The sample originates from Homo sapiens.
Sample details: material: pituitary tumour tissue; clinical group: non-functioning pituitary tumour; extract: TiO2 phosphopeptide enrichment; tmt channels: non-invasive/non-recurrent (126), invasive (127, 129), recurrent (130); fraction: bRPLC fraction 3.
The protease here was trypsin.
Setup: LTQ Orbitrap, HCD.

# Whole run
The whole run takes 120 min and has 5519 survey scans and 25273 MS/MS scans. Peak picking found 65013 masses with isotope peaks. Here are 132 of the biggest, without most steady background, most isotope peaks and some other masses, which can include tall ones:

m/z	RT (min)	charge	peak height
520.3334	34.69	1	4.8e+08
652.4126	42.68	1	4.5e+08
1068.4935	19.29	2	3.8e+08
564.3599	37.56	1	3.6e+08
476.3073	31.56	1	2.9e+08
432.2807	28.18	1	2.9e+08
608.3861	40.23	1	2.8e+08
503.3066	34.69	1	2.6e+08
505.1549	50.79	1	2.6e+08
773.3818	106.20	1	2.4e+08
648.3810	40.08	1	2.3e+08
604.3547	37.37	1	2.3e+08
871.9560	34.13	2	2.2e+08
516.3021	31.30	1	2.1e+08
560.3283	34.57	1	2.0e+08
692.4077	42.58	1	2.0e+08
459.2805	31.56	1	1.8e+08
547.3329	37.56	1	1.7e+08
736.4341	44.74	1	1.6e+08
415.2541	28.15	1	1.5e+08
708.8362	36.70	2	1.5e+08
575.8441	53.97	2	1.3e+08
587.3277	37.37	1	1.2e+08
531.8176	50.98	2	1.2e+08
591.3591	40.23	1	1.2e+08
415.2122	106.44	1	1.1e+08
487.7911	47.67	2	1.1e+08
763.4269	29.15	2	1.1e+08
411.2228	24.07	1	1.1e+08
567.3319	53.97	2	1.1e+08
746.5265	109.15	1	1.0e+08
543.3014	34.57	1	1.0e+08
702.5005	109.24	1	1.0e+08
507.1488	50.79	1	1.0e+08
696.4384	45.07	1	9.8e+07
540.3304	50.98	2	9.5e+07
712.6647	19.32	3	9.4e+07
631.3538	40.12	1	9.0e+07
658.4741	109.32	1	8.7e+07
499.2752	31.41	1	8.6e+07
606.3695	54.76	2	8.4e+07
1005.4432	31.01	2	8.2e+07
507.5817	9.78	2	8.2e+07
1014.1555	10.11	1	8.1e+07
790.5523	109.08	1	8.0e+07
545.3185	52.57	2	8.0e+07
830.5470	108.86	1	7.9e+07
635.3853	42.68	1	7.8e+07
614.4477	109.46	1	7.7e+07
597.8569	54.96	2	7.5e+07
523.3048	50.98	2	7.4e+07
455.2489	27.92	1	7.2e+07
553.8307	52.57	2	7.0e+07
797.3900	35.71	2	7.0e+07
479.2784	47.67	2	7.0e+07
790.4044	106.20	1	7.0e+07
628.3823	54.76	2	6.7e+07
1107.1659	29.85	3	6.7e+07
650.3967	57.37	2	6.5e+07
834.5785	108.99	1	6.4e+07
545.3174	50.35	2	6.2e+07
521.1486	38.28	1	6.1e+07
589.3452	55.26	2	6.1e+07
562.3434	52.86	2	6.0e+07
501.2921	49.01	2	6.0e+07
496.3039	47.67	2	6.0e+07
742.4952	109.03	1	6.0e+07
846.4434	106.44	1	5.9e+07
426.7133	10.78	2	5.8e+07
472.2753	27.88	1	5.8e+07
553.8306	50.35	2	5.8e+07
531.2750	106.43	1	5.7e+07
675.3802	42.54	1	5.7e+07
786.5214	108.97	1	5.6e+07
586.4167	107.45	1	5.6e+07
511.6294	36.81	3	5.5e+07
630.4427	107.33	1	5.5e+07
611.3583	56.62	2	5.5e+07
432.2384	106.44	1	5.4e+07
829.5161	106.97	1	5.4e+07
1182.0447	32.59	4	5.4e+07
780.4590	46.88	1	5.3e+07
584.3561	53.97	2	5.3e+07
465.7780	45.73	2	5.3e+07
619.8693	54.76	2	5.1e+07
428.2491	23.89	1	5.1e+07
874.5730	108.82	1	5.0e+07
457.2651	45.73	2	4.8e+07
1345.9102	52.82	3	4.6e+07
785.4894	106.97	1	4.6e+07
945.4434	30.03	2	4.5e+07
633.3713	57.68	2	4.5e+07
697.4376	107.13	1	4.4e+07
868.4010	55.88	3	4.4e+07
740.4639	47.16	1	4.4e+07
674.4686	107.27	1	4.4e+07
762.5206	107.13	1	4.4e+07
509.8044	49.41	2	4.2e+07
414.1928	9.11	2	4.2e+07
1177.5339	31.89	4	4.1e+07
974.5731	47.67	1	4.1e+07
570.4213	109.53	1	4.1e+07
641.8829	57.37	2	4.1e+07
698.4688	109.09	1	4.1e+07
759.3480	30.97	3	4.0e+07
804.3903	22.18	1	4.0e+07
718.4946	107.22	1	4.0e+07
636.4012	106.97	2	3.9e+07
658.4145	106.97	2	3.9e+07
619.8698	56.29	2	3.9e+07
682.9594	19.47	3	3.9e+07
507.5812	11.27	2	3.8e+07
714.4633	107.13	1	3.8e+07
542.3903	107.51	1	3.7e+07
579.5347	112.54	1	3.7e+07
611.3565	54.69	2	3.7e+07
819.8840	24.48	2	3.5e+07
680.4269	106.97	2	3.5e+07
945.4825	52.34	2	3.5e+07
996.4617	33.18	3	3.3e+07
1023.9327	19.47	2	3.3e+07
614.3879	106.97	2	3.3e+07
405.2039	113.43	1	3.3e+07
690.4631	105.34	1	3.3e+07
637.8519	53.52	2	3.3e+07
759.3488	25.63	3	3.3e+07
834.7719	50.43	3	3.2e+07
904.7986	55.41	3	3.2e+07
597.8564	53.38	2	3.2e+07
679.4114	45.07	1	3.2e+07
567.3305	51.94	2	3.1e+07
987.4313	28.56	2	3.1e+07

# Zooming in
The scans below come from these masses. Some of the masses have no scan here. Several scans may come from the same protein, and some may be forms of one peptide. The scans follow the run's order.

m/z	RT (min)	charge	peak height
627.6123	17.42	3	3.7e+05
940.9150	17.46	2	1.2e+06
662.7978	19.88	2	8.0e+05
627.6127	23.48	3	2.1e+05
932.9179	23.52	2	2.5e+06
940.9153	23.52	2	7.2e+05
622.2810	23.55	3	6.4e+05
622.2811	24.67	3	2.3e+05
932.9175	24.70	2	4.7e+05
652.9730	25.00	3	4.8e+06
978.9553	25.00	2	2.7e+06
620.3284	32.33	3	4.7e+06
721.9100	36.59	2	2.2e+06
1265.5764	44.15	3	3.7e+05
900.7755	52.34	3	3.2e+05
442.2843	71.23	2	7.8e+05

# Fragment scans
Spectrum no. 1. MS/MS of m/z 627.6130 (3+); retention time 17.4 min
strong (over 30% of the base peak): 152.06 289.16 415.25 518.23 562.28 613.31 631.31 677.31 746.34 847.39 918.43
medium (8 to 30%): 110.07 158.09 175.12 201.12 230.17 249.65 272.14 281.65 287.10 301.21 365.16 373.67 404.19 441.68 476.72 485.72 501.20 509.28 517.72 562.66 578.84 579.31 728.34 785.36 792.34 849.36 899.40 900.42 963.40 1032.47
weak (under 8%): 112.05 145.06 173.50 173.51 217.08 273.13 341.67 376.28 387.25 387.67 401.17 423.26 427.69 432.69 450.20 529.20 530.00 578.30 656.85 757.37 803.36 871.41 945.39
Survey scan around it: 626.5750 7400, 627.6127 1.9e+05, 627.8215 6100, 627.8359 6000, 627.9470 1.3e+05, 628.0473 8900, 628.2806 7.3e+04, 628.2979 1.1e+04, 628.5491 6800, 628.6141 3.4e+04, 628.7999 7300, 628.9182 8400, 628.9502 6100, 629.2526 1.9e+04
Interpreted peaks: 175.12 y1 +R; 289.16 y2 +N; 404.19 y3 +D; 518.23 y4 +N; 631.31 y5 +I; 746.34 y6 +D; 373.67 y6²⁺; 847.39 y7 +T; 918.43 y8 +A; 1032.47 y9 +N; 301.21 b1 +[+229.1629]-A; 415.25 b2 +N; 562.28 b3 +M[+15.9949]; 677.31 b4 +D; 792.34 b5 +N[+0.9840]; 849.36 b6 +G; 963.40 b7 +N; 158.09 y1-NH3; 272.14 y2-NH3; 501.20 y4-NH3; 365.16 y6-NH3²⁺; 900.42 y8-H2O; 613.31 b4-CH4SO; 728.34 b5-CH4SO; 785.36 b6-CH4SO; 899.40 b7-CH4SO; 945.39 b7-H2O; 387.25 a2; 217.08 int. TD; 287.10 int. N[+0.9840]GN; 230.17 cleaved tag
Peptide matches:
  [+229.1629]-ANM[+15.9949]DN[+0.9840]GNATDINDNR [99%]
From: Kinesin heavy chain isoform 5A (KIF5A, Q12840)

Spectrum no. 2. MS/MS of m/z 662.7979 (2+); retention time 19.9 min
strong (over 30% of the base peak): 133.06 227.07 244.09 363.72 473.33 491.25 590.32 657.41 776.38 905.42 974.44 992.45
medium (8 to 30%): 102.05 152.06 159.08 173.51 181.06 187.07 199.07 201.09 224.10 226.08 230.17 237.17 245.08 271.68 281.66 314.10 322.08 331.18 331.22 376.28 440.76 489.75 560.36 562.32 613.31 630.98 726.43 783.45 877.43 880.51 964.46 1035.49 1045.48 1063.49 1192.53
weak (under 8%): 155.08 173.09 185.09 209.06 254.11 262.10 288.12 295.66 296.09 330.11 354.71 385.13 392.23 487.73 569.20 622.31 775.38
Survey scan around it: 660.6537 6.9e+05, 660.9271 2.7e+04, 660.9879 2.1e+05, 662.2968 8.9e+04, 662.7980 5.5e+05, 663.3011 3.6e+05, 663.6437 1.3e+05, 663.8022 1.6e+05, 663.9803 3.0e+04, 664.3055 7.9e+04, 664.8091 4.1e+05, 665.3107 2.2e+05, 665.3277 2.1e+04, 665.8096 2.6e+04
Interpreted peaks: 133.06 y1 +N; 262.10 y2 +E; 331.22 b1 +[+229.1629]-T; 491.25 b2 +C[+57.0215]; 590.32 b3 +V; 776.38 b5 +AD; 905.42 b6 +E; 992.45 b7 +S; 1063.49 b8 +A; 1192.53 b9 +E; 244.09 y2-H2O; 245.08 y2-NH3; 974.44 b7-H2O; 1045.48 b8-H2O; 562.32 a3; 877.43 a6; 964.46 a7; 1035.49 a8; 159.08 int. SA; 173.09 int. AE-CO; 187.07 int. AD; 201.09 int. AE; 288.12 int. ESA; 102.05 E immonium; 230.17 cleaved tag
Peptide matches:
  [+229.1629]-TC[+57.0215]VADESAEN [99%]
From: Albumin (ALB, P02768)

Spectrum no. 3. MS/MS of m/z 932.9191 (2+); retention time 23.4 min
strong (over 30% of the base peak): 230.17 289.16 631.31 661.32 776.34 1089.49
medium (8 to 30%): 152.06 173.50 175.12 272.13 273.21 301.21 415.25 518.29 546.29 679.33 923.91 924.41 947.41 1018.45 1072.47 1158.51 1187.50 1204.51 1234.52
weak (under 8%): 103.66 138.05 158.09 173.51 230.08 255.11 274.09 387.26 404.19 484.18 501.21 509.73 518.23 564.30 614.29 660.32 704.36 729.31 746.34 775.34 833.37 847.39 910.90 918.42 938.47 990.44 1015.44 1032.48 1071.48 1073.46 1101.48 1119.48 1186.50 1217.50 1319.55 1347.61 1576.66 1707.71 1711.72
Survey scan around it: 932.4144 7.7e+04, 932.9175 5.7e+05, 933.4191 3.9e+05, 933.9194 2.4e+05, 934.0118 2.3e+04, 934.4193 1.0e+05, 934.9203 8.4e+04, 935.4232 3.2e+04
Compared with scan 1, this peptide measures about 15.99 Da lighter. The peaks in common include that scan's y1, y2, y3, y4, y5, y6, y7 and y8. Moved by the same mass: that scan's b3 to 546.29, b4 to 661.32, b5 to 776.34, b6 to 833.37, b7 to 947.41.
Interpreted peaks: 175.12 y1 +R; 289.16 y2 +N; 404.19 y3 +D; 518.23 y4 +N; 631.31 y5 +I; 746.34 y6 +D; 847.39 y7 +T; 918.42 y8 +A; 1089.49 y10 +GN; 1204.51 y11 +N[+0.9840]; 1319.55 y12 +D; 301.21 b1 +[+229.1629]-A; 415.25 b2 +N; 546.29 b3 +M; 661.32 b4 +D; 776.34 b5 +N[+0.9840]; 833.37 b6 +G; 947.41 b7 +N; 1018.45 b8 +A; 1119.48 b9 +T; 1234.52 b10 +D; 1347.61 b11 +I; 1576.66 b13 +ND; 158.09 y1-NH3; 272.13 y2-NH3; 501.21 y4-NH3; 614.29 y5-NH3; 729.31 y6-NH3; 1015.44 y9-NH3; 1071.48 y10-H2O; 1072.47 y10-NH3; 1186.50 y11-H2O; 1187.50 y11-NH3; 1101.48 b9-H2O; 273.21 a1; 387.26 a2; 518.29 a3; 990.44 a8; 923.91 p-H2O²⁺; 924.41 p-NH3²⁺; 230.08 int. ND; 230.17 cleaved tag
Peptide matches:
  [+229.1629]-ANMDN[+0.9840]GNATDINDNR [99%]
From: Kinesin heavy chain isoform 5A (KIF5A, Q12840)

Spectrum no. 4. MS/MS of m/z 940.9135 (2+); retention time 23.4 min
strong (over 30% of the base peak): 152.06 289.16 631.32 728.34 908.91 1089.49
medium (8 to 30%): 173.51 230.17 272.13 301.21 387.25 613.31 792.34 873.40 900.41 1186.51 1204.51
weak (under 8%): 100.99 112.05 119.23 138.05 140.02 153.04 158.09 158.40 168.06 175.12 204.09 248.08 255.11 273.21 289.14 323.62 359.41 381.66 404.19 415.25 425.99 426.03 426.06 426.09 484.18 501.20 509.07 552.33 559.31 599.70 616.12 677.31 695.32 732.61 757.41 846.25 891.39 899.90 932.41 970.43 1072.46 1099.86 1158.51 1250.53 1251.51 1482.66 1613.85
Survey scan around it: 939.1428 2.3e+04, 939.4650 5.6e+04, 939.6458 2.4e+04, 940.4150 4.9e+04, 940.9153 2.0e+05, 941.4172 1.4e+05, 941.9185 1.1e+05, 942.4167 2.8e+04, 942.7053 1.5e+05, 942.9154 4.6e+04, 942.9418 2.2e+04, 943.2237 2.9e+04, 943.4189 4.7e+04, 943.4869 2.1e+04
The same neutral mass as scan 1, in a different charge state, but 6 min later. Recurring here: scan 1's b1, b2, b4, b5, y1, y2, y3 and y5.
Interpreted peaks: 175.12 y1 +R; 289.16 y2 +N; 404.19 y3 +D; 631.32 y5 +IN; 1089.49 y10; 1204.51 y11 +N[+0.9840]; 301.21 b1 +[+229.1629]-A; 415.25 b2 +N; 677.31 b4 +M[+15.9949]D; 792.34 b5 +N[+0.9840]; 158.09 y1-NH3; 272.13 y2-NH3; 501.20 y4-NH3; 900.41 y8-H2O; 1072.46 y10-NH3; 1186.51 y11-H2O; 613.31 b4-CH4SO; 728.34 b5-CH4SO; 970.43 b8-CH4SO; 273.21 a1; 387.25 a2; 908.91 p-CH4SO²⁺; 932.41 p-NH3²⁺; 230.17 cleaved tag
Peptide matches:
  [+229.1629]-ANM[+15.9949]DN[+0.9840]GNATDINDNR [99%]
From: Kinesin heavy chain isoform 5A (KIF5A, Q12840)

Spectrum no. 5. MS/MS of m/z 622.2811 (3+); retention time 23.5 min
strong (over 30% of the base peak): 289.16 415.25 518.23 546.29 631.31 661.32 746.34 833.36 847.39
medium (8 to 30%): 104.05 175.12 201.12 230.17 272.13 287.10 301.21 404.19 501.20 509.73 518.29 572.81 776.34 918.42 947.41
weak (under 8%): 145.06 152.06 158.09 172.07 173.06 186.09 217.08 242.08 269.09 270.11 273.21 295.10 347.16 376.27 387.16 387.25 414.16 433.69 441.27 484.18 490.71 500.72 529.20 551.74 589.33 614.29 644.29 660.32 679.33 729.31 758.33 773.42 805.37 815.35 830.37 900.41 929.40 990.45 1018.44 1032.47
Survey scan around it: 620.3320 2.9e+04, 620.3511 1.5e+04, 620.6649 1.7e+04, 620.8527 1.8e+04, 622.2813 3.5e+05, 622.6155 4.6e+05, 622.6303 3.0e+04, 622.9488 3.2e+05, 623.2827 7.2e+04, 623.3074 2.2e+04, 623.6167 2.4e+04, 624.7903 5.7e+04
Same neutral mass as scan 3, at another charge and at about the same time. The peaks in common include that scan's y1, y2, y3, y4, y5, y6, y7 and y8.
Interpreted peaks: 175.12 y1 +R; 289.16 y2 +N; 404.19 y3 +D; 518.23 y4 +N; 631.31 y5 +I; 746.34 y6 +D; 847.39 y7 +T; 918.42 y8 +A; 1032.47 y9 +N; 301.21 b1 +[+229.1629]-A; 415.25 b2 +N; 546.29 b3 +M; 661.32 b4 +D; 776.34 b5 +N[+0.9840]; 833.36 b6 +G; 947.41 b7 +N; 1018.44 b8 +A; 158.09 y1-NH3; 272.13 y2-NH3; 387.16 y3-NH3; 501.20 y4-NH3; 614.29 y5-NH3; 729.31 y6-NH3; 830.37 y7-NH3; 900.41 y8-H2O; 644.29 b4-NH3; 758.33 b5-H2O; 815.35 b6-H2O; 929.40 b7-H2O; 273.21 a1; 387.25 a2; 518.29 a3; 805.37 a6; 990.45 a8; 145.06 int. N[+0.9840]G-CO; 172.07 int. GN; 173.06 int. N[+0.9840]G; 186.09 int. NA; 217.08 int. TD; 287.10 int. N[+0.9840]GN; 104.05 M immonium; 230.17 cleaved tag
Peptide matches:
  [+229.1629]-ANMDN[+0.9840]GNATDINDNR [99%]
From: Kinesin heavy chain isoform 5A (KIF5A, Q12840)

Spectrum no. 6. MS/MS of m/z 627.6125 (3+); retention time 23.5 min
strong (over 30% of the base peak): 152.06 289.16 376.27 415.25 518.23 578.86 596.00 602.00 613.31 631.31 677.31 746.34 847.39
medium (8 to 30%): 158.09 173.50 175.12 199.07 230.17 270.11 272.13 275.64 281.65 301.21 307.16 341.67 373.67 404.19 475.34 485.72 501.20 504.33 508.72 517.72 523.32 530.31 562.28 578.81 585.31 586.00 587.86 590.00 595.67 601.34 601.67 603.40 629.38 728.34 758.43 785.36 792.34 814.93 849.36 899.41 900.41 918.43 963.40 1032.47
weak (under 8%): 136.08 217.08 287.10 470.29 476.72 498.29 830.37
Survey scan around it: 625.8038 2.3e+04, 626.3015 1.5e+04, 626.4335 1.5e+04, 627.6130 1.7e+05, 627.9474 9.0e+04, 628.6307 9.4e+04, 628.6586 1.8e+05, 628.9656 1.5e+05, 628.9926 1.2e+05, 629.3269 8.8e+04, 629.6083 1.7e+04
Same precursor as scan 1, but 6 min later. Recurring here: scan 1's y3, y4, y5, y6, y6²⁺, y7, y8 and y9.
Interpreted peaks: 175.12 y1 +R; 289.16 y2 +N; 404.19 y3 +D; 518.23 y4 +N; 631.31 y5 +I; 746.34 y6 +D; 373.67 y6²⁺; 847.39 y7 +T; 918.43 y8 +A; 1032.47 y9 +N; 301.21 b1 +[+229.1629]-A; 415.25 b2 +N; 562.28 b3 +M[+15.9949]; 677.31 b4 +D; 792.34 b5 +N[+0.9840]; 849.36 b6 +G; 963.40 b7 +N; 158.09 y1-NH3; 272.13 y2-NH3; 501.20 y4-NH3; 830.37 y7-NH3; 900.41 y8-H2O; 498.29 b3-CH4SO; 613.31 b4-CH4SO; 728.34 b5-CH4SO; 785.36 b6-CH4SO; 899.41 b7-CH4SO; 199.07 int. TD-H2O; 217.08 int. TD; 287.10 int. N[+0.9840]GN; 230.17 cleaved tag
Peptide matches:
  [+229.1629]-ANM[+15.9949]DN[+0.9840]GNATDINDNR [98%]
From: Kinesin heavy chain isoform 5A (KIF5A, Q12840)

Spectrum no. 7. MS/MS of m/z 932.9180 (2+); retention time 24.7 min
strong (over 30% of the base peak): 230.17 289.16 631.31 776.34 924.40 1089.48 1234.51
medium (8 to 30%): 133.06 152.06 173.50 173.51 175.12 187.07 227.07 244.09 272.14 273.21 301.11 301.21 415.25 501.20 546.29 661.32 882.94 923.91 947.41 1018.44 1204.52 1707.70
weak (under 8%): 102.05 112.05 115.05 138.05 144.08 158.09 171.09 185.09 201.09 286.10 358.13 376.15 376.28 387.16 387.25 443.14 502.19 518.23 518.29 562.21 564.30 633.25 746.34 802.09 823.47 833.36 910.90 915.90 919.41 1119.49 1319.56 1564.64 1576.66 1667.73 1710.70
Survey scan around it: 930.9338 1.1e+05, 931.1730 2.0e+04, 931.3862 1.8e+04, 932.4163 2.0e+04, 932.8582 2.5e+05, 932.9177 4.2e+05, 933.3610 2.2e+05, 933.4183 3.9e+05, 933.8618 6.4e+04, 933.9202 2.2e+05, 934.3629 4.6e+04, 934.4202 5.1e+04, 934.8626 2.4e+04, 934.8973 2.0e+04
Same neutral mass as scan 5, in a different charge state. The peaks in common include that scan's b6, b7, b8, y1, y2, y4, y5 and y6.
Interpreted peaks: 175.12 y1 +R; 289.16 y2 +N; 518.23 y4 +ND; 631.31 y5 +I; 746.34 y6 +D; 1089.48 y10; 1204.52 y11 +N[+0.9840]; 1319.56 y12 +D; 1564.64 y14 +NM; 301.21 b1 +[+229.1629]-A; 415.25 b2 +N; 546.29 b3 +M; 661.32 b4 +D; 776.34 b5 +N[+0.9840]; 833.36 b6 +G; 947.41 b7 +N; 1018.44 b8 +A; 1119.49 b9 +T; 1234.51 b10 +D; 1576.66 b13 +IND; 158.09 y1-NH3; 272.14 y2-NH3; 387.16 y3-NH3; 501.20 y4-NH3; 273.21 a1; 387.25 a2; 518.29 a3; 919.41 a7; 923.91 p-H2O²⁺; 924.40 p-NH3²⁺; 358.13 int. N[+0.9840]GNA; 230.17 cleaved tag
Peptide matches:
  [+229.1629]-ANMDN[+0.9840]GNATDINDNR [99%]
From: Kinesin heavy chain isoform 5A (KIF5A, Q12840)

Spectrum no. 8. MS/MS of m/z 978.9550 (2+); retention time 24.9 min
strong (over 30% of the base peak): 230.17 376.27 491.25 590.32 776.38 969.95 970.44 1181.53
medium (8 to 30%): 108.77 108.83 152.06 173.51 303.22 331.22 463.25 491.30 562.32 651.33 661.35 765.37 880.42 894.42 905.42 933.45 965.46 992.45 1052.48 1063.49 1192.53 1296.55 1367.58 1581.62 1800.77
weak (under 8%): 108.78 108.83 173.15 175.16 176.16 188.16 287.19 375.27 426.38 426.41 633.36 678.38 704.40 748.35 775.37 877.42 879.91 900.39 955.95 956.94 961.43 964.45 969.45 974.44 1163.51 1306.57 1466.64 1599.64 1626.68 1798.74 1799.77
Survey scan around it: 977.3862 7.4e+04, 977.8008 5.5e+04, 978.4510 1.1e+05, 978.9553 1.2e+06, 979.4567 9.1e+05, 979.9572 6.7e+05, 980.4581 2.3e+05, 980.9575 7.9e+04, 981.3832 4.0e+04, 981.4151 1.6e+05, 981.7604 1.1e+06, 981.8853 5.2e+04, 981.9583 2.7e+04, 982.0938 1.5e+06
Against scan 2, the neutral mass is about 632.31 Da heavier. Shared peaks include that scan's b1, b2, b3, b5, b6, b7, b8 and b9. Moved by the same mass: scan 2's y1 to 765.37 (y4 here), y2 to 894.42 (y5 here).
Interpreted peaks: 376.27 y1 +K[+229.1629]; 491.30 y2 +D; 651.33 y3 +C[+57.0215]; 765.37 y4 +N; 894.42 y5 +E; 965.46 y6 +A; 1052.48 y7 +S; 1181.53 y8 +E; 1296.55 y9 +D; 1367.58 y10 +A; 1626.68 y12 +C[+57.0215]V; 331.22 b1 +[+229.1629]-T; 491.25 b2 +C[+57.0215]; 590.32 b3 +V; 661.35 b4 +A; 776.38 b5 +D; 905.42 b6 +E; 992.45 b7 +S; 1063.49 b8 +A; 1192.53 b9 +E; 1306.57 b10 +N; 1581.62 b12 +C[+57.0215]D; 748.35 y4-NH3; 1163.51 y8-H2O; 974.44 b7-H2O; 303.22 a1; 463.25 a2; 562.32 a3; 633.36 a4; 877.42 a6; 969.95 p-H2O²⁺; 970.44 p-NH3²⁺; 230.17 cleaved tag
Peptide matches:
  [+229.1629]-TC[+57.0215]VADESAENC[+57.0215]DK[+229.1629] [99%]
From: Albumin (ALB, P02768)

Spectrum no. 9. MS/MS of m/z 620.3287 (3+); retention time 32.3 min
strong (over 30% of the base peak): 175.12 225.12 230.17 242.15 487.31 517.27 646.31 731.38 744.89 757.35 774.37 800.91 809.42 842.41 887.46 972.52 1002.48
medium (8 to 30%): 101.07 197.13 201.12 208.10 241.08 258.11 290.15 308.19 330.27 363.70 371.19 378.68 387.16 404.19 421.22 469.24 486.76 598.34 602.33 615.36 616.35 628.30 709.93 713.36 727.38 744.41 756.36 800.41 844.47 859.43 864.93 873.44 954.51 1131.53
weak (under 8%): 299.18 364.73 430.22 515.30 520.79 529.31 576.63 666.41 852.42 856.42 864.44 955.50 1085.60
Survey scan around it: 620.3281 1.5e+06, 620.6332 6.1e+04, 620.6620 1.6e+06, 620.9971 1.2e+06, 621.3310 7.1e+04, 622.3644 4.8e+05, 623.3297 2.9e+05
Interpreted peaks: 175.12 y1 +R; 774.37 y5; 887.46 y6 +I; 1131.53 y8 +DE; 364.73 b5²⁺; 972.52 b7 +DE; 486.76 b7²⁺; 1085.60 b8 +I; 756.36 y5-H2O; 757.35 y5-NH3; 378.68 y5-H2O²⁺; 517.27 y8-H3PO4²⁺; 954.51 b7-H2O; 955.50 b7-NH3; 230.17 cleaved tag
Peptide matches:
  [+229.1629]-AALSRDEILRYS[+79.9663]R [55%]
  [+229.1629]-AALSRDEILRY[+79.9663]SR [30%]
From: Adenylyltransferase and sulfurtransferase MOCS3 (MOCS3, O95396)

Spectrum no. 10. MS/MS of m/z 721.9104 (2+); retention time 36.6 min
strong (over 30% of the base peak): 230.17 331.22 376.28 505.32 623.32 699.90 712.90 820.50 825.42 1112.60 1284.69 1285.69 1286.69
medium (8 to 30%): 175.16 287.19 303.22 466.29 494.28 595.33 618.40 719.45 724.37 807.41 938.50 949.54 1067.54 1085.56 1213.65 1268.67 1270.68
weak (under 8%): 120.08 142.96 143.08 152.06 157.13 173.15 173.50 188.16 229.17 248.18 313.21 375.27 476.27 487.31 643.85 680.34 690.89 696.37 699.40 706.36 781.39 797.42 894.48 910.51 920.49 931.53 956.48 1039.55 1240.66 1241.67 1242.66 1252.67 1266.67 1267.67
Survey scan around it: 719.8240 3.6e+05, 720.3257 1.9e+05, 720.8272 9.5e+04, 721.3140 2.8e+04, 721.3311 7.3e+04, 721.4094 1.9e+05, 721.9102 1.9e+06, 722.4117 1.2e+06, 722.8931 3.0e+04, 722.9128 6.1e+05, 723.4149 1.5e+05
Interpreted peaks: 376.28 y1 +K[+229.1629]; 505.32 y2 +E; 618.40 y3 +L; 719.45 y4 +T; 820.50 y5 +T; 949.54 y6 +E; 1112.60 y7 +Y; 331.22 b1 +[+229.1629]-T; 494.28 b2 +Y; 623.32 b3 +E; 724.37 b4 +T; 825.42 b5 +T; 938.50 b6 +L; 1067.54 b7 +E; 487.31 y2-H2O; 931.53 y6-H2O; 476.27 b2-H2O; 706.36 b4-H2O; 807.41 b5-H2O; 920.49 b6-H2O; 303.22 a1; 466.29 a2; 595.33 a3; 696.37 a4; 797.42 a5; 910.51 a6; 1039.55 a7; 712.90 p-H2O²⁺; 230.17 cleaved tag
Peptide matches:
  [+229.1629]-TYETTLEK[+229.1629] [99%]
From: Albumin (ALB, P02768)

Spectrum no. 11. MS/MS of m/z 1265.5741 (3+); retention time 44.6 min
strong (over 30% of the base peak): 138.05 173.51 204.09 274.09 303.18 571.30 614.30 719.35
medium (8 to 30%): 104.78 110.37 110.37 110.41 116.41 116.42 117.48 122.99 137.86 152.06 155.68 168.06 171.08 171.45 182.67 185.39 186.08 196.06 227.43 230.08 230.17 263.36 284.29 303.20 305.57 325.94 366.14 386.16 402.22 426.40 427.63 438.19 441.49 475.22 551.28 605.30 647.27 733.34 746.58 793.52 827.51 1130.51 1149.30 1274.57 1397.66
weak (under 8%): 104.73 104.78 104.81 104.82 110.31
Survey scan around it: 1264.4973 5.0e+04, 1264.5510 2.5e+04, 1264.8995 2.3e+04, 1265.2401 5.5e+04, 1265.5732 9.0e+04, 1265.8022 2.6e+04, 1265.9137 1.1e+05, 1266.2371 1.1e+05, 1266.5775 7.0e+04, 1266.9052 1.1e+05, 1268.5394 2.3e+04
Interpreted peaks: 303.18 y2 +QR; 475.22 y4 +GD; 647.27 y6 +GD; 614.30 y12²⁺; 1397.66 y14 +P[+15.9949]G; 402.22 b2 +[+229.1629]-GD; 719.35 b5 +P[+15.9949]GF; 1274.57 b11; 605.30 y12-H2O²⁺; 230.08 int. GDG; 386.16 int. AQGE; 551.28 int. P[+15.9949]GLP[+15.9949]GP; 230.17 cleaved tag
Peptide matches:
  [+229.1629]-GDP[+15.9949]GFP[+15.9949]GAQGEP[+15.9949]GSQGEPGDP[+15.9949]GLP[+15.9949]GPP[+15.9949]GLSIGDGDQR [10%]
  [+229.1629]-GDP[+15.9949]GFP[+15.9949]GAQGEPGSQGEP[+15.9949]GDP[+15.9949]GLP[+15.9949]GPP[+15.9949]GLSIGDGDQR [10%]
  [+229.1629]-GDP[+15.9949]GFP[+15.9949]GAQGEP[+15.9949]GSQGEP[+15.9949]GDPGLP[+15.9949]GPP[+15.9949]GLSIGDGDQR [10%]
From: Collagen alpha-2(IV) chain (COL4A2, P08572), if the peptide is right

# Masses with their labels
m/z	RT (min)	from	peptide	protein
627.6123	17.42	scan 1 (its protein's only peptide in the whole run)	[+229.1629]-ANM[+15.9949]DN[+0.9840]GNATDINDNR	KIF5A (rests on one peptide)
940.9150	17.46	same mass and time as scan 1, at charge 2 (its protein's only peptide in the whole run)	[+229.1629]-ANM[+15.9949]DN[+0.9840]GNATDINDNR	KIF5A (rests on one peptide)
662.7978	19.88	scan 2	[+229.1629]-TC[+57.0215]VADESAEN	ALB
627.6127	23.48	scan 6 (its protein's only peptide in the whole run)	[+229.1629]-ANM[+15.9949]DN[+0.9840]GNATDINDNR	KIF5A (rests on one peptide)
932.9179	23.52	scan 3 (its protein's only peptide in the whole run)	[+229.1629]-ANMDN[+0.9840]GNATDINDNR	KIF5A (rests on one peptide)
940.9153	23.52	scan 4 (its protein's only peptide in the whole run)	[+229.1629]-ANM[+15.9949]DN[+0.9840]GNATDINDNR	KIF5A (rests on one peptide)
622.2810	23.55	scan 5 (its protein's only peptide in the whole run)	[+229.1629]-ANMDN[+0.9840]GNATDINDNR	KIF5A (rests on one peptide)
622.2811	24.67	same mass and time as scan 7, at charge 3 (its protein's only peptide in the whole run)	[+229.1629]-ANMDN[+0.9840]GNATDINDNR	KIF5A (rests on one peptide)
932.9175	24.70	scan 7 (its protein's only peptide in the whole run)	[+229.1629]-ANMDN[+0.9840]GNATDINDNR	KIF5A (rests on one peptide)
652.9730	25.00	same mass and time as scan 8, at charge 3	[+229.1629]-TC[+57.0215]VADESAENC[+57.0215]DK[+229.1629]	ALB
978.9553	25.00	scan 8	[+229.1629]-TC[+57.0215]VADESAENC[+57.0215]DK[+229.1629]	ALB
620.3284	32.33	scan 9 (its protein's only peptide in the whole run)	[+229.1629]-AALSRDEILRYS[+79.9663]R (site uncertain)	MOCS3 (rests on one peptide)
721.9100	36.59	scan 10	[+229.1629]-TYETTLEK[+229.1629]	ALB
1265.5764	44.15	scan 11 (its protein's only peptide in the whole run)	[+229.1629]-GDP[+15.9949]GFP[+15.9949]GAQGEP[+15.9949]GSQGEPGDP[+15.9949]GLP[+15.9949]GPP[+15.9949]GLSIGDGDQR (only a guess)	COL4A2, if the peptide is right (rests on one peptide)
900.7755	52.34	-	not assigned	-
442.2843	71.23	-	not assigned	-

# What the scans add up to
- Scans 2, 8 and 10: 3 peptides of Albumin (ALB, P02768). These scans cover residues 76-88 and 376-383 of its 609 residues.